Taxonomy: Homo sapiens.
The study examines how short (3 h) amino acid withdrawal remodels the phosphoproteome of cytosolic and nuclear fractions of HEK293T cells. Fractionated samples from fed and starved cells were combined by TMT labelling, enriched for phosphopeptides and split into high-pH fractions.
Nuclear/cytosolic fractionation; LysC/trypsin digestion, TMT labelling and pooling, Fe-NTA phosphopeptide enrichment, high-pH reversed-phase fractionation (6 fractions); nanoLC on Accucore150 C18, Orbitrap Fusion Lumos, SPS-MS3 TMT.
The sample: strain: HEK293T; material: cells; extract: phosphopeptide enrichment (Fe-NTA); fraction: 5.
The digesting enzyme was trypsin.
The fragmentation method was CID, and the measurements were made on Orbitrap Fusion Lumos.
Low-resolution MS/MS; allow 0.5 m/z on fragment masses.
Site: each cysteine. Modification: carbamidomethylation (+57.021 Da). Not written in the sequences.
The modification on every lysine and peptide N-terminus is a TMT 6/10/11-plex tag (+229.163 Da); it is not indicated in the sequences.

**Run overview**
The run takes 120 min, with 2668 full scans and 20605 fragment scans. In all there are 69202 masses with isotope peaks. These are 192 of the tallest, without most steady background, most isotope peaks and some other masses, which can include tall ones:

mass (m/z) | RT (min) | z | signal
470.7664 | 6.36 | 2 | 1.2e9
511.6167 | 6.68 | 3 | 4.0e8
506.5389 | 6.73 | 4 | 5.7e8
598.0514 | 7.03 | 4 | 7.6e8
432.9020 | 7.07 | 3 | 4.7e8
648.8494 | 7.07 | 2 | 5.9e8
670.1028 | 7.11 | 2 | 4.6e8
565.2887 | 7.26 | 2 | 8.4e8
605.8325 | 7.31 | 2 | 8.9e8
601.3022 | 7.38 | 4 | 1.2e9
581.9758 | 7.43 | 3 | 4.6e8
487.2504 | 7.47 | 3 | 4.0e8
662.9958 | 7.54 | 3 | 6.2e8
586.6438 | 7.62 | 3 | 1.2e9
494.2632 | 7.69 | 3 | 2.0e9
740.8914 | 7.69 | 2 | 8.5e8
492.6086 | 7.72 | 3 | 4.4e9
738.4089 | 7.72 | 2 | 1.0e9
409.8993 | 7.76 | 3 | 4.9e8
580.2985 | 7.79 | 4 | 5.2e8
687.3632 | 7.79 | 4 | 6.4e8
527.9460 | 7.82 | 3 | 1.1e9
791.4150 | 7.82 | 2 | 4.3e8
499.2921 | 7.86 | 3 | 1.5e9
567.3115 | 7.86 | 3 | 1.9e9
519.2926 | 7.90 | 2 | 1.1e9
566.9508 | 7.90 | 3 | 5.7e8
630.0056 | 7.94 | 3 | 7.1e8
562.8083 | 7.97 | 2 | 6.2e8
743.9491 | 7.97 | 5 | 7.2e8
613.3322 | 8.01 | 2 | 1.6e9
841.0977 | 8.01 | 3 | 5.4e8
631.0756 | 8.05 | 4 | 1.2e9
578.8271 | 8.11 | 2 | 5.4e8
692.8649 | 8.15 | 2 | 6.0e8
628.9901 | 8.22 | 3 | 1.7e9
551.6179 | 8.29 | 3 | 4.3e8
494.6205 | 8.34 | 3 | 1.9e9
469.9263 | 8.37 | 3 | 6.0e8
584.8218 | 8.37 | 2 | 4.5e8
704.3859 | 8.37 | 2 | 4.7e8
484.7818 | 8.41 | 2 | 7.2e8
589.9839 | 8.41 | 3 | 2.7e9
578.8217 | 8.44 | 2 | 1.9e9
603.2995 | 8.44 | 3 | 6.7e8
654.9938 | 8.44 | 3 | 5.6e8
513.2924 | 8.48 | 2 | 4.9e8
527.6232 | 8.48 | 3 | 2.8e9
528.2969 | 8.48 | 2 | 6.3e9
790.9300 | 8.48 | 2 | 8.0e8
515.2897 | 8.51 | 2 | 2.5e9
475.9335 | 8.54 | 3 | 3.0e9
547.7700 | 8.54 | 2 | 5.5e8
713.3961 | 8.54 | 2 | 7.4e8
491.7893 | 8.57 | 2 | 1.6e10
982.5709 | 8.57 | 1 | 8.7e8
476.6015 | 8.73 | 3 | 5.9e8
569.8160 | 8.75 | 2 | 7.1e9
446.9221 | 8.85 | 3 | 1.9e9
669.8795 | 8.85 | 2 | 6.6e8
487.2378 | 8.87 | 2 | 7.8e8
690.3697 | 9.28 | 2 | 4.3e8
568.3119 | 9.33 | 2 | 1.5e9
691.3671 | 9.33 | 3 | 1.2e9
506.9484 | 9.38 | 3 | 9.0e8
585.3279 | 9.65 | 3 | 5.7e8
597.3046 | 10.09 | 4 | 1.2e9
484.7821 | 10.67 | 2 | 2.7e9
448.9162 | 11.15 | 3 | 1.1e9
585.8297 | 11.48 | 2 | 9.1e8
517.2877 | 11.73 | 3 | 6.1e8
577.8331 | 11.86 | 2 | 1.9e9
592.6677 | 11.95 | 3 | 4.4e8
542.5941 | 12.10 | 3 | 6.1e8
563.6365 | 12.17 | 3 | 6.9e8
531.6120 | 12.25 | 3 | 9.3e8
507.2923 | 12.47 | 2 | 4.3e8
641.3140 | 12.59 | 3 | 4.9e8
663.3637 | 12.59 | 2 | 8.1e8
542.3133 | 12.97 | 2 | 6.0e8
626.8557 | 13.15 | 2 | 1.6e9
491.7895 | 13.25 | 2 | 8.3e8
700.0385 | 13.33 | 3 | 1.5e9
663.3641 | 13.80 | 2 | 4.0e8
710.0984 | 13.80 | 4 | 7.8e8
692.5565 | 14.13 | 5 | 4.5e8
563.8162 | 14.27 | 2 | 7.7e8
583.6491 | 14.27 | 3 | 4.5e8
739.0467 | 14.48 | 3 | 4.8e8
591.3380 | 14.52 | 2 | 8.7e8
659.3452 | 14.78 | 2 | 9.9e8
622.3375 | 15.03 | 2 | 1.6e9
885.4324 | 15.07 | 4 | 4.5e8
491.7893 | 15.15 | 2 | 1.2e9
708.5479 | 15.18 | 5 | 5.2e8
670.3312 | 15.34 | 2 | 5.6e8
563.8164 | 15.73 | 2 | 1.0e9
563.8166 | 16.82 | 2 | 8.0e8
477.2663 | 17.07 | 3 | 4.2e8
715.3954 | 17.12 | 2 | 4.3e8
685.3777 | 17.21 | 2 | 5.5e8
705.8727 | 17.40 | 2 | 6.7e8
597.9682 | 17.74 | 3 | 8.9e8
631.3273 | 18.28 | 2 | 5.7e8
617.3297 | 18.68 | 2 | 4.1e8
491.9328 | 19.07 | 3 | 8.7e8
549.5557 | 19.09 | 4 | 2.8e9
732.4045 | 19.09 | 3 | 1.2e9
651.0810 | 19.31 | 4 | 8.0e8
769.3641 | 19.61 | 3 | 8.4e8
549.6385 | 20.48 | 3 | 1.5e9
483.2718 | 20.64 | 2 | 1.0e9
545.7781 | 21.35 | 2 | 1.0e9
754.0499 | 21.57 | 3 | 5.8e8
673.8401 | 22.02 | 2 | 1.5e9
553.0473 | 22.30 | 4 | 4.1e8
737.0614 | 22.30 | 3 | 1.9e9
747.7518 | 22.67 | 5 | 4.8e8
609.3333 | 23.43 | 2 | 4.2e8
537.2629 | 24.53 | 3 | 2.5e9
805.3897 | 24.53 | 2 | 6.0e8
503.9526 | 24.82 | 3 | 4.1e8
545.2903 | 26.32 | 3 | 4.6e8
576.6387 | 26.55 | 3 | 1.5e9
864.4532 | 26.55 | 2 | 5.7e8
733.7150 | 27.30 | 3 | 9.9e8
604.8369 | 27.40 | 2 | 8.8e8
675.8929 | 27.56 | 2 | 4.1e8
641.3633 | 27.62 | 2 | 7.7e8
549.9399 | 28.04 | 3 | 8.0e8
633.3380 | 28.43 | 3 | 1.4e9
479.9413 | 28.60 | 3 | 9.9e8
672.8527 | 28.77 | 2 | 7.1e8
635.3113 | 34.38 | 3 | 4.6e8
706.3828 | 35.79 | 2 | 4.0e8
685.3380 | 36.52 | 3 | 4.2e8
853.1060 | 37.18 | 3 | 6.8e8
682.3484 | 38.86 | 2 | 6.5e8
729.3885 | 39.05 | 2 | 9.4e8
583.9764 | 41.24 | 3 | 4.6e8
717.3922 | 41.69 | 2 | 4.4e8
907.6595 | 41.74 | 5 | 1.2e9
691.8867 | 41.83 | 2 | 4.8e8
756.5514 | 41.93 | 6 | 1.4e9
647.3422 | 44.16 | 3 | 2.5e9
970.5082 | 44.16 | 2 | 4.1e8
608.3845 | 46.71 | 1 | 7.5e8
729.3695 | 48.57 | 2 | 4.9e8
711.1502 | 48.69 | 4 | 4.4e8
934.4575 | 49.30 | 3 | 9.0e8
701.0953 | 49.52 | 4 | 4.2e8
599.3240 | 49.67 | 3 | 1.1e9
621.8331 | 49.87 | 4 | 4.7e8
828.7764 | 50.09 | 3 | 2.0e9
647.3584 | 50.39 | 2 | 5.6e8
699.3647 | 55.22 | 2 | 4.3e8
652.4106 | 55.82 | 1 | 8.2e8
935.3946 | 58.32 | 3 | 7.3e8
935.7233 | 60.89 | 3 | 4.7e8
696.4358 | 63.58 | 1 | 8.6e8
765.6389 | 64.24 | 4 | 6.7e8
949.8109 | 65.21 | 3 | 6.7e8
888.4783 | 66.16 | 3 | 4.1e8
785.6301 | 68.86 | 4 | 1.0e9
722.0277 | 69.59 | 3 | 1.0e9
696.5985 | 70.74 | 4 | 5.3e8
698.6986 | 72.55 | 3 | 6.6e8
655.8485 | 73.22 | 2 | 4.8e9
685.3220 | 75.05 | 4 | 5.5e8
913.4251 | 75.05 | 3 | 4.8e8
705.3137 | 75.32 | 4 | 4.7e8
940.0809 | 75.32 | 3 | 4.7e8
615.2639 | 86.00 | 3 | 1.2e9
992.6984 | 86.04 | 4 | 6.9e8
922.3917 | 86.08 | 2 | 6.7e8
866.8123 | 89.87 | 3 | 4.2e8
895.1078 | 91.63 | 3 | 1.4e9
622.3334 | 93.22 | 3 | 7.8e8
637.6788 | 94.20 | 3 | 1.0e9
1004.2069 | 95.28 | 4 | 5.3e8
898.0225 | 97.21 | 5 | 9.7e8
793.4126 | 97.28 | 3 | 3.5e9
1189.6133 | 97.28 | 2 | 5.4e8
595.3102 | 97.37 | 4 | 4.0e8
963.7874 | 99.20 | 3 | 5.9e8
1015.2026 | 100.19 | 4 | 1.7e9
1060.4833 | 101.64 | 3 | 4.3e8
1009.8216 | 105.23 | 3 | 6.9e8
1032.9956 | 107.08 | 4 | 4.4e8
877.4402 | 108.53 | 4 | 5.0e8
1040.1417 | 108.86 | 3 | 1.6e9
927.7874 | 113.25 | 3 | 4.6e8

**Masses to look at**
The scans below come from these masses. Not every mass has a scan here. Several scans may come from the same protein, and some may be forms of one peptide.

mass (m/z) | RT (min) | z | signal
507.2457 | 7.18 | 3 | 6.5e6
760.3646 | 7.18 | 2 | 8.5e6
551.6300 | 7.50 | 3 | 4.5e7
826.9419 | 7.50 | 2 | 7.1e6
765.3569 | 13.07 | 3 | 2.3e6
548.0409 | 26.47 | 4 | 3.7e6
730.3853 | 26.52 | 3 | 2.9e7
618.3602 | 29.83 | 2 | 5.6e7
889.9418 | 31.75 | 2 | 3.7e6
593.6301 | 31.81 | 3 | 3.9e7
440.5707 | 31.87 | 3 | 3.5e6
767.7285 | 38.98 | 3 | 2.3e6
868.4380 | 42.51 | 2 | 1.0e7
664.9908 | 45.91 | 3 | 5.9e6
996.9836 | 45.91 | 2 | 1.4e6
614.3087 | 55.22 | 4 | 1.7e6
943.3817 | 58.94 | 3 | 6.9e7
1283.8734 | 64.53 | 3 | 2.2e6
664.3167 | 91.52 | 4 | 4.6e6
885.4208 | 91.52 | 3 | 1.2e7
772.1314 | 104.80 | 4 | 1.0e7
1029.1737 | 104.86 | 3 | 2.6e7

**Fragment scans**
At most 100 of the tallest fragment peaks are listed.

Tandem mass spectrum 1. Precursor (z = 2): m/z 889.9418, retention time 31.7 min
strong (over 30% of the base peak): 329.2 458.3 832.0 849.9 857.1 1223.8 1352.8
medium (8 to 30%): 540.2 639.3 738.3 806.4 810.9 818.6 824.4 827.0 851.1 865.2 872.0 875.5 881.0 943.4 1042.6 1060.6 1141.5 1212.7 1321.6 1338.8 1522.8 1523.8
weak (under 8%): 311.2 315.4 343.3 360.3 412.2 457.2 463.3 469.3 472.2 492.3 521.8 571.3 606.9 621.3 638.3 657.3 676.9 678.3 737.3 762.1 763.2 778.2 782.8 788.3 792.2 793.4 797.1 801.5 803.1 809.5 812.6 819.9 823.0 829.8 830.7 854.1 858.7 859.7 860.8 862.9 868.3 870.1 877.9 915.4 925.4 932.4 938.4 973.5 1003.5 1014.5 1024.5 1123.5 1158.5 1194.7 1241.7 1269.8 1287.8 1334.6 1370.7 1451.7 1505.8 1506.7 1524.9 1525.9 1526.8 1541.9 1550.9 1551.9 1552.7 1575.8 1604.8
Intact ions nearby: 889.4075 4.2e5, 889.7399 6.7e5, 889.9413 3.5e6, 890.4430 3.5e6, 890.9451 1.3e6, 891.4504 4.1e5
Best candidate: LDYGQHVVAGT(ph)PGR
Reliability: 99%
Source protein: Eukaryotic initiation factor 4A-III (EIF4A3, P38919)
Interpreted peaks:
311.2,y3-H2O+
315.4,a1+
329.2,y3+
343.3,b1+
412.2,y4-H3PO4+
458.3,b2+
469.3,y5-H3PO4+
492.3,y4-H2O+
540.2,y6-H3PO4+
638.3,y6+
639.3,y7-H3PO4+
676.9,b11-H3PO4++
678.3,b4+
737.3,y7+
806.4,b5+
875.5,y9-H3PO4+
881.0,p-H2O++
943.4,b6+
973.5,y9+
1003.5,y10-H3PO4+
1024.5,b7-H2O+
1042.6,b7+
1060.6,y11-H3PO4+
1141.5,b8+ or y11-NH3+
1158.5,y11+
1194.7,b9-H2O+
1212.7,b9+
1223.8,y12-H3PO4+
1241.7,a10+
1269.8,b10+
1321.6,y12+
1338.8,y13-H3PO4+
1352.8,b11-H3PO4+
1604.8,b13+

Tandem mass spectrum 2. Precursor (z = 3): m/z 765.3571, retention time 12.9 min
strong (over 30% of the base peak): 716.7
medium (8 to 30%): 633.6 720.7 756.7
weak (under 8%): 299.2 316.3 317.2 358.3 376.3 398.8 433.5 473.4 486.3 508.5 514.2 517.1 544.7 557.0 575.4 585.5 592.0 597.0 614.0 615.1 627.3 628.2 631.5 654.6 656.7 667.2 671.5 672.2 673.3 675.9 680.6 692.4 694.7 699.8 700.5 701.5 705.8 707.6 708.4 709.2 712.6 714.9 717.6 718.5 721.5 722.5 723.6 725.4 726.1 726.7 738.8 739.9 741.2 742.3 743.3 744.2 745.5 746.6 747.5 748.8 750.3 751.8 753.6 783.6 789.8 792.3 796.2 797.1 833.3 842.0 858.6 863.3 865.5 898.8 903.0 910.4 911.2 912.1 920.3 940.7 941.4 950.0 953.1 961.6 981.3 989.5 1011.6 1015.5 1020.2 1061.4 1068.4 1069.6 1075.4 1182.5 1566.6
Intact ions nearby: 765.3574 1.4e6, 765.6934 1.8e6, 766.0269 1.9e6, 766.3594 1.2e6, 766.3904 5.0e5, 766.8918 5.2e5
Best candidate: QSS(ph)GPGASSGTSGDHGELVVR
Reliability: 50%
Other contenders: QS(ph)SGPGASSGTSGDHGELVVR, probability 25%; QSSGPGAS(ph)SGTSGDHGELVVR, probability 5%; QSSGPGASS(ph)GTSGDHGELVVR, probability 5%
The doubt is over which residue is modified.
Source protein: a variant or close relative of Elongation factor 1-delta (EEF1D, P29692)
Interpreted peaks (best match):
725.4,b6-H3PO4+
743.3,b14++
756.7,y16-NH3++
842.0,y18++
1011.6,b20-H3PO4++

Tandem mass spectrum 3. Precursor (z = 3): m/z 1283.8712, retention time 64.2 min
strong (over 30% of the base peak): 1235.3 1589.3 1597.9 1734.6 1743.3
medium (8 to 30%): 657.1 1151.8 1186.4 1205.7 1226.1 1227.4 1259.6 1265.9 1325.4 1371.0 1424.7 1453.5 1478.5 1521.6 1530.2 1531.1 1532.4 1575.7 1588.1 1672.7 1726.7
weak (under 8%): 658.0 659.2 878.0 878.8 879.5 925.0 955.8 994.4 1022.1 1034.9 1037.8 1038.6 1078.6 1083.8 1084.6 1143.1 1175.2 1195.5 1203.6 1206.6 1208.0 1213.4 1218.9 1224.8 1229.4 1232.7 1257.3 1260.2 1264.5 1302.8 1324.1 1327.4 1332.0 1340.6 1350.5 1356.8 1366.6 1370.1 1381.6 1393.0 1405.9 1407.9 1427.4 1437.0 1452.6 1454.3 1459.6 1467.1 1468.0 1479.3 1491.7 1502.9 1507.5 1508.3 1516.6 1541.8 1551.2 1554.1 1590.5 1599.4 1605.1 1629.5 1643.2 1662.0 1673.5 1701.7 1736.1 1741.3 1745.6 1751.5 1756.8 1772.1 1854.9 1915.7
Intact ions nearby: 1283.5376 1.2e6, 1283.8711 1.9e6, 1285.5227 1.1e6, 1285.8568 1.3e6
Best candidate: none found

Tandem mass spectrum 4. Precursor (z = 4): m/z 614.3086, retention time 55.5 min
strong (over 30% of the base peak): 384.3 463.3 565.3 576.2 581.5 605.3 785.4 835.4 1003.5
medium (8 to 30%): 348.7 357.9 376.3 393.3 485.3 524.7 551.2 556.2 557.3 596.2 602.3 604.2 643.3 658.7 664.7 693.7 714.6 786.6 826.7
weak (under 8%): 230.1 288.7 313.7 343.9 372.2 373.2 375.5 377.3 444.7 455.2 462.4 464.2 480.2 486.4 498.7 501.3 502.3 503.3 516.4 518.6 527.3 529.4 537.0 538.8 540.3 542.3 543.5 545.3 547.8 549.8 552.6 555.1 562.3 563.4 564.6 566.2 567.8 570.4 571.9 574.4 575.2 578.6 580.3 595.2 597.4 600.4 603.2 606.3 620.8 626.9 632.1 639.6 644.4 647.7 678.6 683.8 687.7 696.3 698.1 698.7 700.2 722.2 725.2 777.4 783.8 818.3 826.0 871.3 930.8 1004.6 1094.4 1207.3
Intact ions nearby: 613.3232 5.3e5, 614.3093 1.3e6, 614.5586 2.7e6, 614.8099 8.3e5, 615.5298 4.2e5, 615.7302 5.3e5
Best candidate: AALQTAPESADDS(ph)PSQLSK
Reliability: 95%
Source protein: Forkhead box protein O3 (FOXO3, O43524)
Interpreted peaks:
357.9,b5++
372.2,b2+
376.3,y1+
377.3,y1+ M+1
393.3,b6++
463.3,y2+
464.2,y2+ M+1
485.3,b3+
576.2,y3+
643.3,y9++ or b11++
714.6,b5+
785.4,b6+
786.6,b6+ M+1
835.4,y13++

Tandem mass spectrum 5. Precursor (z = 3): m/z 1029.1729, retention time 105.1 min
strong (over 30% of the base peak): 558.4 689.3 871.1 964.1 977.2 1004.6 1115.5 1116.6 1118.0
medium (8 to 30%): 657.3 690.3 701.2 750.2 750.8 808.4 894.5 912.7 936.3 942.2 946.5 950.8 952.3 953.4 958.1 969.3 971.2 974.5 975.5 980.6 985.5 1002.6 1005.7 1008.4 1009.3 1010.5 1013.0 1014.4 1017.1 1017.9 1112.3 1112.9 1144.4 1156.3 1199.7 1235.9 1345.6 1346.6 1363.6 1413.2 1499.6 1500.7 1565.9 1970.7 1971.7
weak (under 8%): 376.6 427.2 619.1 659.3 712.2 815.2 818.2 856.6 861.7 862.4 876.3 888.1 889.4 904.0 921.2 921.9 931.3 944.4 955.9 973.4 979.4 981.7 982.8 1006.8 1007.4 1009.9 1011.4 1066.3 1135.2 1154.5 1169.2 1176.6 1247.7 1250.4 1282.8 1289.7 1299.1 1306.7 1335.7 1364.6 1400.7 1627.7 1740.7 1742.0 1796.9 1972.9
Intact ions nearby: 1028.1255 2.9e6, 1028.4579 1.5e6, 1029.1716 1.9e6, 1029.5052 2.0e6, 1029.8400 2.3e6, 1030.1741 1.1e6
Best candidate: QGSS(ph)LNLFEDVQITEPEAEPESK
Reliability: 60%
Other contenders: QGS(ph)SLNLFEDVQITEPEAEPESK, probability 40%
The doubt is over which residue is modified.
Source protein: Rab11 family-interacting protein 1 (RAB11FIP1, Q6WKZ4)
Interpreted peaks (best match):
558.4,y8++
689.3,y4+
690.3,y4+ M+1
701.2,b11-H3PO4++ or b10++
750.2,b11++
818.2,y5+
871.1,b13++
889.4,y6+
912.7,b14-H2O++
977.2,b15-H2O++
985.5,b16-H3PO4++
1009.3,b7+
1115.5,y8+
1116.6,y8+ M+1
1156.3,b8+
1247.7,b20++
1306.7,b22-H3PO4++
1345.6,y10+
1346.6,y10+ M+1
1400.7,b10+
1499.6,b11+
1500.7,b11+ M+1
1627.7,b12+
1740.7,b13+
1970.7,b15+

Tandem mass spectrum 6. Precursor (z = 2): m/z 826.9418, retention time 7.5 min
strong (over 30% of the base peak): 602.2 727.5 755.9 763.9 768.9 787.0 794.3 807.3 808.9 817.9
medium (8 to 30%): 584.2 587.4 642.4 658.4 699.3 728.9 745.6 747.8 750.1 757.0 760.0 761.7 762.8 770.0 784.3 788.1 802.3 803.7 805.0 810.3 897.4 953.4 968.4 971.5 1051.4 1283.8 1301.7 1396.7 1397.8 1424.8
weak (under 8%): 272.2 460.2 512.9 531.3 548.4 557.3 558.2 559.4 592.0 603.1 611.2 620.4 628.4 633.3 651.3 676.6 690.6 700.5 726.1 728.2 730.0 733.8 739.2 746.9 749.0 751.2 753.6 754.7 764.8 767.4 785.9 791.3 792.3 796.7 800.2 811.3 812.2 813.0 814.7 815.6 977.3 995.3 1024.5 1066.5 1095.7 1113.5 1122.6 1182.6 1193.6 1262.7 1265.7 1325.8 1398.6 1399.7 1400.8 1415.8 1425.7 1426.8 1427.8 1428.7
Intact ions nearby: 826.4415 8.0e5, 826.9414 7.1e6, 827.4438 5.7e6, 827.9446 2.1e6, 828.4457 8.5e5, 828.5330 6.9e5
Best candidate: KAS(ph)PEAASTPR
Reliability: 90%
Source protein: Protein PML (PML, P29590)
Interpreted peaks:
272.2,y2+
460.2,y4+
531.3,y5+
559.4,a1+
584.2,y6-H2O+
587.4,b1+
602.2,y6+
603.1,y6+ M+1
642.4,b9-H3PO4++
658.4,b2+
727.5,b3-H3PO4+
807.3,b3-H2O+
810.3,y8-H2O+
811.3,y8-H2O+ M+1
817.9,p-H2O++
897.4,y9-H3PO4+
953.4,b5-H3PO4+
968.4,y10-H3PO4+
977.3,y9-H2O+
1024.5,b6-H3PO4+
1051.4,b5+
1066.5,y10+
1095.7,b7-H3PO4+
1122.6,b6+
1182.6,b8-H3PO4+
1193.6,b7+
1262.7,b8-H2O+
1283.8,b9-H3PO4+

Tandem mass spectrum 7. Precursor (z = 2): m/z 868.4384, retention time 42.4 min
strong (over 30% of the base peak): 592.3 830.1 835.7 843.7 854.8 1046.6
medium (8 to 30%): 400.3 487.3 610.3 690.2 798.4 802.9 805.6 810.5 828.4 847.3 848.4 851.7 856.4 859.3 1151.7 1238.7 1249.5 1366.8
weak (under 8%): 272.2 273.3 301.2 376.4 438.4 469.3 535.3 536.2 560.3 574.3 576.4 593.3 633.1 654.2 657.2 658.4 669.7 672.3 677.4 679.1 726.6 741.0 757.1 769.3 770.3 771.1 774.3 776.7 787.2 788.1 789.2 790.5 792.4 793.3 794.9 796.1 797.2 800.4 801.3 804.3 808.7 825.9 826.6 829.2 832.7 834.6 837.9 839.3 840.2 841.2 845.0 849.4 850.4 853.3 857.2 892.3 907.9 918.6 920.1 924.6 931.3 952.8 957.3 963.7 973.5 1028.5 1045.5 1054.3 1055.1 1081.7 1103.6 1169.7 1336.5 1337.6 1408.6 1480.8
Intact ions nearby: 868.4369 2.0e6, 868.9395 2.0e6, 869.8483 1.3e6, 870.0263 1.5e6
Best candidate: AVSPPHLDGPPS(ph)PR
Reliability: 99%
Source protein: Protein PML (PML, P29590)
Interpreted peaks:
272.2,y2+
301.2,b1+
400.3,b2+
438.4,y4-H3PO4+
469.3,b3-H2O+
487.3,b3+
535.3,y5-H3PO4+
536.2,y4+
592.3,y6-H3PO4+
593.3,y6-H3PO4+ M+1
672.3,y6-H2O+
690.2,y6+
790.5,a6+
800.4,b6-H2O+
859.3,p-H2O++
1028.5,b8-H2O+
1046.6,b8+
1103.6,b9+
1151.7,y11-H3PO4+
1238.7,y12-H3PO4+
1249.5,y11+
1336.5,y12+
1337.6,y13-H3PO4+
1366.8,b12-H3PO4+

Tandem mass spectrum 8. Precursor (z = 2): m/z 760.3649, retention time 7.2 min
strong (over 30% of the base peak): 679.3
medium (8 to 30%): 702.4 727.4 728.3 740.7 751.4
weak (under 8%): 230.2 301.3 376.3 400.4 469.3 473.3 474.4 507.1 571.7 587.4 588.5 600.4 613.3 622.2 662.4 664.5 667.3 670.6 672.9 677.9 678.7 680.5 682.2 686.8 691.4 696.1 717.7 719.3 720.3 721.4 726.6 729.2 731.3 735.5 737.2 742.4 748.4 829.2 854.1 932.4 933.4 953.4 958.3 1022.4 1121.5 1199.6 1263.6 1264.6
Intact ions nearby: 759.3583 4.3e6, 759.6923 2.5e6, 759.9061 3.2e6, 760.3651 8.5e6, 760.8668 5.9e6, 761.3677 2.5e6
Best candidate: AVS(ph)M(ox)DNSNK
Reliability: 90%
Source protein: Forkhead box protein O3 (FOXO3, O43524)
Interpreted peaks:
469.3,b3-H3PO4+
691.4,y4+
696.1,b4-H2O+
731.3,b5-H3PO4+
751.4,p-H2O++
932.4,b7-H3PO4+
1022.4,y7-H3PO4+
1121.5,y8-H3PO4+

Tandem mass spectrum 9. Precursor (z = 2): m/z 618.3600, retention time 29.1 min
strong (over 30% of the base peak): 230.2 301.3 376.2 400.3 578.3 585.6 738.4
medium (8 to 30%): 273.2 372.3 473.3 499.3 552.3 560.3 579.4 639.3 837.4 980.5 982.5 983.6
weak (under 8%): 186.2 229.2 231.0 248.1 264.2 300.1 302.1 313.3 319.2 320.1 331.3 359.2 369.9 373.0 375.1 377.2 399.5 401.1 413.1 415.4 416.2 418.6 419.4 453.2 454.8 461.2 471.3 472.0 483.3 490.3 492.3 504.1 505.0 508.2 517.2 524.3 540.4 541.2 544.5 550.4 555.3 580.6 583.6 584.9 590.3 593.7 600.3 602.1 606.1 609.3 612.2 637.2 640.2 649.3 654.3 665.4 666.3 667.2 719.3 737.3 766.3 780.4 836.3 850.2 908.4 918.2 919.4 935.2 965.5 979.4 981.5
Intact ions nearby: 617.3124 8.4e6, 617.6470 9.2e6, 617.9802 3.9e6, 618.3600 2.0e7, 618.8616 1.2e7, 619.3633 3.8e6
Best candidate: AVVS(ph)PPK
Reliability: 75%
Other contenders: something unlisted, probability 25%
Source protein: E3 SUMO-protein ligase RanBP2 (RANBP2, P49792) (or a close relative), if the peptide is right
Interpreted peaks:
273.2,a1+
301.3,b1+
359.2,y1-NH3+
372.3,a2+
376.2,y1+
377.2,y1+ M+1
400.3,b2+
401.1,b2+ M+1
471.3,a3+
473.3,y2+
499.3,b3+
552.3,y3-H2O+
609.3,p-H2O++
639.3,y4-H3PO4+
640.2,y4-H3PO4+ M+1
665.4,b5-H3PO4+
719.3,y4-H2O+
737.3,y4+
738.4,y5-H3PO4+
837.4,y6-H3PO4+

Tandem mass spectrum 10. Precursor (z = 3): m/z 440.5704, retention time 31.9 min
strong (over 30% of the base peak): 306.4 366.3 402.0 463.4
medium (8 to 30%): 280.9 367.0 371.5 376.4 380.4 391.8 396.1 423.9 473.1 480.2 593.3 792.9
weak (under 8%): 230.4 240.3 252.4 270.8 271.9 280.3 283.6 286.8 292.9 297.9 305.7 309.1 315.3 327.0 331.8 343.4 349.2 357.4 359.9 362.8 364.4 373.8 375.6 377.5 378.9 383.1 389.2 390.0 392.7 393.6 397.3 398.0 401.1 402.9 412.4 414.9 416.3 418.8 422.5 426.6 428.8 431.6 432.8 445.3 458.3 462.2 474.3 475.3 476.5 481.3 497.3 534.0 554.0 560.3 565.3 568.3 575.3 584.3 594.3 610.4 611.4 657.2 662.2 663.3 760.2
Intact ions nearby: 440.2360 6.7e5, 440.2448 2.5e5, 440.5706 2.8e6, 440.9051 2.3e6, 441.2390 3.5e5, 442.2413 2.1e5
Best candidate: YSLS(ph)PSK
Reliability: 80%
Other contenders: something unlisted, probability 20%
Source protein: E3 SUMO-protein ligase RanBP2 (RANBP2, P49792) (or a close relative), if the peptide is right
Interpreted peaks:
280.9,y3++
315.3,y4-H3PO4++
364.4,y4++
376.4,y1+
377.5,y1+ M+1
380.4,b5-H3PO4++
423.9,b6-H3PO4++
463.4,y2+
473.1,b6++
480.2,b2+
481.3,b2+ M+1
565.3,a3+
593.3,b3+
594.3,b3+ M+1
760.2,b4+

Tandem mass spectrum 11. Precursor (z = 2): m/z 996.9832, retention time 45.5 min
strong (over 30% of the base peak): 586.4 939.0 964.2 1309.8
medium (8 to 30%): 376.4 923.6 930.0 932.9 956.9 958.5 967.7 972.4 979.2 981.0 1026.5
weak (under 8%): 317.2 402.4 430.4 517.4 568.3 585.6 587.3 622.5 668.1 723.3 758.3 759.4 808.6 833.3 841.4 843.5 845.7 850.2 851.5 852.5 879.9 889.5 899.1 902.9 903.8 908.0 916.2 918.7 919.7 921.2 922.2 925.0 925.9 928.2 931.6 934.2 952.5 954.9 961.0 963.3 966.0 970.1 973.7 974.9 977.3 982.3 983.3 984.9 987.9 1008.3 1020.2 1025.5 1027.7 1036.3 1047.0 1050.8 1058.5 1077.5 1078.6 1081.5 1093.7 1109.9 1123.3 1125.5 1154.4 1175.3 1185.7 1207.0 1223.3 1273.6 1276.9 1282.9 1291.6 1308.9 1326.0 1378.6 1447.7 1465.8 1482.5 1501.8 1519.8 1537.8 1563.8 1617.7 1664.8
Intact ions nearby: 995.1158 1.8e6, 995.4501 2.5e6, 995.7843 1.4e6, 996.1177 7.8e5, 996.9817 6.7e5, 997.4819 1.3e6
Best candidate: SISS(ph)PSVSSETMDK
Reliability: 98%
Source protein: E3 SUMO-protein ligase RanBP2 (RANBP2, P49792)
Interpreted peaks:
317.2,b1+
376.4,y1+
402.4,a2+
430.4,b2+
517.4,b3+
586.4,b4-H3PO4+
587.3,b4-H3PO4+ M+1
622.5,y3+
723.3,y4+
956.9,b8-H3PO4+
967.7,b7+
1026.5,y7+
1273.6,b11-H3PO4+
1291.6,y10-H2O+
1309.8,y10+
1378.6,y11-H3PO4+
1465.8,y12-H3PO4+
1519.8,b13-H3PO4+
1563.8,y12+
1617.7,b13+

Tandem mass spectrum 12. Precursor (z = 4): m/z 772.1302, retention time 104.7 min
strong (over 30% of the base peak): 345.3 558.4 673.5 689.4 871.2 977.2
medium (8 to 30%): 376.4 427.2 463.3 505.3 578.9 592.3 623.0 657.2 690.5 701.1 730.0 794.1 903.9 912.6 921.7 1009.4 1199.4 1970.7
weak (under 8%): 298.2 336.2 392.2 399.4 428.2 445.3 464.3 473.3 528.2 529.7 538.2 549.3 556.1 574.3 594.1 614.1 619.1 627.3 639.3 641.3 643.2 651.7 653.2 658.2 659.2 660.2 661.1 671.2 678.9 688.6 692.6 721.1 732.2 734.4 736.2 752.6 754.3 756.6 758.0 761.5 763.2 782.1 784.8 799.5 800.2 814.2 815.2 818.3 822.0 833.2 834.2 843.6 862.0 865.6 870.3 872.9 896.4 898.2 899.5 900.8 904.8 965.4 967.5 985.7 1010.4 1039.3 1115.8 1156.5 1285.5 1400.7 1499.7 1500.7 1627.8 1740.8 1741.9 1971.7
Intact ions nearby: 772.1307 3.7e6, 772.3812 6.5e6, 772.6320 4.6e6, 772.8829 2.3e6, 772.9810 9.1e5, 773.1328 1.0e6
Best candidate: QGSS(ph)LNLFEDVQITEPEAEPESK
Reliability: 50%
Other contenders: QGS(ph)SLNLFEDVQITEPEAEPESK, probability 45%
The doubt is over which residue is modified.
Source protein: Rab11 family-interacting protein 1 (RAB11FIP1, Q6WKZ4)
Interpreted peaks (best match):
345.3,y4++
376.4,y1+
463.3,y2+
464.3,y2+ M+1
505.3,b7++
558.4,y8++
574.3,y3-H2O+
578.9,b8++
592.3,y3+
623.0,y9++
673.5,y10++
689.4,y4+
690.5,y4+ M+1
701.1,b10++ or b11-H3PO4++
730.0,y11++
754.3,a5+
794.1,y12++
818.3,y5+
822.0,b13-H3PO4++
843.6,y13++
871.2,b13++
896.4,b6+
900.8,y14++
912.6,b14-H2O++
921.7,b14++
965.4,y15++
977.2,b15-H2O++
1009.4,b7+
1010.4,b7+ M+1
1156.5,b8+
1199.4,b19++
1285.5,b9+
1400.7,b10+
1499.7,b11+
1500.7,b11+ M+1
1627.8,b12+
1740.8,b13+
1741.9,b13+ M+1
1970.7,b15+
1971.7,b15+ M+1

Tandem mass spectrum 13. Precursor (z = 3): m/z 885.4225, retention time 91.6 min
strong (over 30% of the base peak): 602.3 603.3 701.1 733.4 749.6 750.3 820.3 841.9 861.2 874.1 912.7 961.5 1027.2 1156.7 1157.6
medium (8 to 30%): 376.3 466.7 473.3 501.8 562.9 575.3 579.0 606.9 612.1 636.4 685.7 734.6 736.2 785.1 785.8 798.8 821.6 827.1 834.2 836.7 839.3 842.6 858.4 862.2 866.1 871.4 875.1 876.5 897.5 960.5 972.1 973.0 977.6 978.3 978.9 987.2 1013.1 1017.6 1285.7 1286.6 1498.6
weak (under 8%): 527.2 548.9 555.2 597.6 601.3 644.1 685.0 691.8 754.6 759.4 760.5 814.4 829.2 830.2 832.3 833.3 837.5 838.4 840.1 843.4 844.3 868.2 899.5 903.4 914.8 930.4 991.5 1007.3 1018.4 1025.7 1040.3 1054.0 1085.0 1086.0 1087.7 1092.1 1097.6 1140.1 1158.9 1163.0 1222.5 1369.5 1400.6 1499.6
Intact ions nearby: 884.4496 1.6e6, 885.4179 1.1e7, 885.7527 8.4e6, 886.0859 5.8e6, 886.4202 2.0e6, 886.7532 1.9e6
Best candidate: TEDS(ph)DDIHFEPVVQMPEK
Reliability: 98%
Source protein: E3 SUMO-protein ligase RanBP2 (RANBP2, P49792) (or a close relative)
Interpreted peaks:
376.3,y1+
562.9,b8-H3PO4++
575.3,b3+
579.0,y8++
602.3,y3+
603.3,y3+ M+1
636.4,b9-H3PO4++
685.7,b9++
701.1,b10-H3PO4++
733.4,y4+
734.6,y4+ M+1
749.6,b11-H3PO4++ or b10++
759.4,b5-H3PO4+
785.8,y11++
798.8,b12-H3PO4++ or b11++
841.9,y12++
897.5,b13++
899.5,y13++
912.7,b14-H3PO4++
960.5,y6+
961.5,b14++
978.3,b15-H3PO4++
991.5,y15-H3PO4++
1027.2,b15++
1140.1,b17++
1156.7,y8+
1157.6,y8+ M+1
1222.5,b8+
1285.7,y9+
1286.6,y9+ M+1
1369.5,b9+
1400.6,b10-H3PO4+
1498.6,b10+
1499.6,b10+ M+1

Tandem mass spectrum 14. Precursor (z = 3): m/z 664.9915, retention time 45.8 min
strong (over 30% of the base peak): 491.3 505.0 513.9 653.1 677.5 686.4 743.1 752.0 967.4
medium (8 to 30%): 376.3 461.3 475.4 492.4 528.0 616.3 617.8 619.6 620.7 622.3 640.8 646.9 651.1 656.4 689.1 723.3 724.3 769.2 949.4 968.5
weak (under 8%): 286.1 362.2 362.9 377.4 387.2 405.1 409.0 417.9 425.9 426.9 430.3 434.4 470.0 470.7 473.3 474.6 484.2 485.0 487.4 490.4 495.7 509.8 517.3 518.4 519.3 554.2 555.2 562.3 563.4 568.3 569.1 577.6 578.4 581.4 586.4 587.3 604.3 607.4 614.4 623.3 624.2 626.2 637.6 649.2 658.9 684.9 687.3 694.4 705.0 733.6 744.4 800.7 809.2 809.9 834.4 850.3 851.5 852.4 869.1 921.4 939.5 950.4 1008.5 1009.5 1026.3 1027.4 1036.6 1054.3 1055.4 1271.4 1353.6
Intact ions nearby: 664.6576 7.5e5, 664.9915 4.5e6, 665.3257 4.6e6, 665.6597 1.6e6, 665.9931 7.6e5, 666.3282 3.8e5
Same neutral mass as scan 11, in a different charge state and at about the same time. The peaks in common include scan 11's b2+, b3+, b7+, y1+, y3+ and y4+.
Best candidate: SISS(ph)PSVSSETMDK
Reliability: 90%
Source protein: E3 SUMO-protein ligase RanBP2 (RANBP2, P49792)
Interpreted peaks:
376.3,y1+
377.4,y1+ M+1
430.3,b2+
473.3,y2-H2O+
475.4,b7-H2O++
484.2,b7++
491.3,y2+
492.4,y2+ M+1
513.9,y7++
517.3,b3+
528.0,b8++
586.4,b4-H3PO4+
604.3,y3-H2O+
622.3,y3+
623.3,y3+ M+1
656.4,a4+
677.5,b11-H2O++
686.4,b11++
723.3,y4+
724.3,y4+ M+1
743.1,b12-H2O++
752.0,b12++
834.4,y5-H2O+
921.4,y6-H2O+
939.5,y6+
949.4,b7-H2O+
950.4,b7-H2O+ M+1
967.4,b7+
968.5,b7+ M+1
1353.6,b11-H2O+

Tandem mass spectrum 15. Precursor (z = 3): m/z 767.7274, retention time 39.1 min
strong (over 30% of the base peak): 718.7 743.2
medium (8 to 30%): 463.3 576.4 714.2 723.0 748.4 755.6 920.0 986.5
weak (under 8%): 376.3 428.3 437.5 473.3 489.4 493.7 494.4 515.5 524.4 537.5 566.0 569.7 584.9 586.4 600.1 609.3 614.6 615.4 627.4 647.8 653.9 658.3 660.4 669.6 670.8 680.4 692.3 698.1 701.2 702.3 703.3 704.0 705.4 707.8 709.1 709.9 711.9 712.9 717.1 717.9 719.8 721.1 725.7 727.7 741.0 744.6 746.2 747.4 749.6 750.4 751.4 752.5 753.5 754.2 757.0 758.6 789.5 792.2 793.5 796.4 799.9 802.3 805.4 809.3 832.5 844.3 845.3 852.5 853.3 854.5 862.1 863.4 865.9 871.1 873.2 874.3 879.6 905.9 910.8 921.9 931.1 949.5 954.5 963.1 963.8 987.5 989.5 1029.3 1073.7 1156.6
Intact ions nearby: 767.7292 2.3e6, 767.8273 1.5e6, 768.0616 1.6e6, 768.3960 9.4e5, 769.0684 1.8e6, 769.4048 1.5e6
Best candidate: QNQTTAIST(ph)PASSEISK
Reliability: 98%
Source protein: E3 SUMO-protein ligase RanBP2 (RANBP2, P49792)
Interpreted peaks:
376.3,y1+
463.3,y2+
524.4,y8++
576.4,y3+
609.3,y10-H3PO4++
627.4,b10-H3PO4++
658.3,y10++
705.4,y4+
711.9,b11++
755.6,b12++
863.4,b14++
879.6,y6+
920.0,b15++
986.5,b7+
987.5,b7+ M+1
1073.7,b8+
1156.6,b9-H3PO4+

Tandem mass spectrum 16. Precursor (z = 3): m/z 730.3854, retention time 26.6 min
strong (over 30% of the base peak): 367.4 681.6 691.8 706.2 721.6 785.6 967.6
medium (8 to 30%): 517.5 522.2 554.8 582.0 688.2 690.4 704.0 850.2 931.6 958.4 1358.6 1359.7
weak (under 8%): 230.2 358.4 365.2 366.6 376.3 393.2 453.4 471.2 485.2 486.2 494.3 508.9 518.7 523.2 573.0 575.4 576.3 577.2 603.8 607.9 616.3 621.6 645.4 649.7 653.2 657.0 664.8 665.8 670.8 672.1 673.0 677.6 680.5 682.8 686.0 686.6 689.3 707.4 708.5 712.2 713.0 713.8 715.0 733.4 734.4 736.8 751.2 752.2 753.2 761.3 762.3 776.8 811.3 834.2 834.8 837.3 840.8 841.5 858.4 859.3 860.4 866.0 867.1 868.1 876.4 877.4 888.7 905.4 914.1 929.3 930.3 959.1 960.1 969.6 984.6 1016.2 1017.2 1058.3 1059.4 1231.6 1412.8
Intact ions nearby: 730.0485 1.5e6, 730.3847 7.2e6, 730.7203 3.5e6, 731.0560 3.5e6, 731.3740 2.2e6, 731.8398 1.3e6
Best candidate: YEPAAVS(ph)EQGDKK
Reliability: 99%
Source protein: Sodium/potassium-transporting ATPase subunit alpha-1 (ATP1A1, P05023)
Interpreted peaks:
365.2,a1+
367.4,y2++
376.3,y1+
393.2,b1+
494.3,a2+
517.5,y5++
522.2,b2+
523.2,b2+ M+1
582.0,y6++
690.4,b4+
761.3,b5+
762.3,b5+ M+1
785.6,y11-H3PO4++ or y10++
850.2,y12-H3PO4++
858.4,b12-H3PO4++
860.4,b6+
905.4,y4+
1358.6,b11-H3PO4+
1359.7,b11-H3PO4+ M+1

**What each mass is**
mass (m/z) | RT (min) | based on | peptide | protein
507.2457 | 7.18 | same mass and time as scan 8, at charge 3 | AVS(ph)M(ox)DNSNK | FOXO3
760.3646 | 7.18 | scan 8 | AVS(ph)M(ox)DNSNK | FOXO3
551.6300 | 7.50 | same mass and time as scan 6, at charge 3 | KAS(ph)PEAASTPR | PML
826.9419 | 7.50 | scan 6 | KAS(ph)PEAASTPR | PML
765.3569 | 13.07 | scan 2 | QSS(ph)GPGASSGTSGDHGELVVR (site uncertain) | a variant or close relative of EEF1D
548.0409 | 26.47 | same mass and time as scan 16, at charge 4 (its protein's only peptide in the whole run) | YEPAAVS(ph)EQGDKK | ATP1A1 (rests on one peptide)
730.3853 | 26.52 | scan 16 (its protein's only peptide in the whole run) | YEPAAVS(ph)EQGDKK | ATP1A1 (rests on one peptide)
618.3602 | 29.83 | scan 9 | AVVS(ph)PPK (uncertain) | RANBP2 (or a close relative), if the peptide is right
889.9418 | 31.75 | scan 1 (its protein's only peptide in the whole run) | LDYGQHVVAGT(ph)PGR | EIF4A3 (rests on one peptide)
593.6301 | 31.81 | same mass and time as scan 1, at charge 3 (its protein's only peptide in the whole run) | LDYGQHVVAGT(ph)PGR | EIF4A3 (rests on one peptide)
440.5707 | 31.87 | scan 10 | YSLS(ph)PSK (uncertain) | RANBP2 (or a close relative), if the peptide is right
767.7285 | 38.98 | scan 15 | QNQTTAIST(ph)PASSEISK | RANBP2
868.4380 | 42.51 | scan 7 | AVSPPHLDGPPS(ph)PR | PML
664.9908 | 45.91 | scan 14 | SISS(ph)PSVSSETMDK | RANBP2
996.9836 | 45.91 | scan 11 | SISS(ph)PSVSSETMDK | RANBP2
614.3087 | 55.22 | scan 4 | AALQTAPESADDS(ph)PSQLSK | FOXO3
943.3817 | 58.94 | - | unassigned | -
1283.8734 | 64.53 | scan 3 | unassigned | -
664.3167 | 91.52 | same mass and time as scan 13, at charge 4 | TEDS(ph)DDIHFEPVVQMPEK | RANBP2 (or a close relative)
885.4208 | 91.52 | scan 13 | TEDS(ph)DDIHFEPVVQMPEK | RANBP2 (or a close relative)
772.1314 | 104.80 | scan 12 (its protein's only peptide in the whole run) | QGSS(ph)LNLFEDVQITEPEAEPESK (site uncertain) | RAB11FIP1 (rests on one peptide)
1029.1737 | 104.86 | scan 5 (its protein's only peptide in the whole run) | QGSS(ph)LNLFEDVQITEPEAEPESK (site uncertain) | RAB11FIP1 (rests on one peptide)

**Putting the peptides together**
- Scans 4 and 8: 2 peptides of Forkhead box protein O3 (FOXO3, O43524). These scans cover residues 251-259 and 272-290 of its 673 residues.
- Scans 6 and 7: 2 peptides of Protein PML (PML, P29590). These scans cover residues 401-411 and 516-529 of its 882 residues.
- Scans 11, 13, 14 and 15: 3 peptides of E3 SUMO-protein ligase RanBP2 (RANBP2, P49792). These scans cover residues 1753-1769, 2005-2022 and 2802-2815 of its 3224 residues. 1 of the peptides could also come from a close relative. Scans 9 and 10 may belong here too.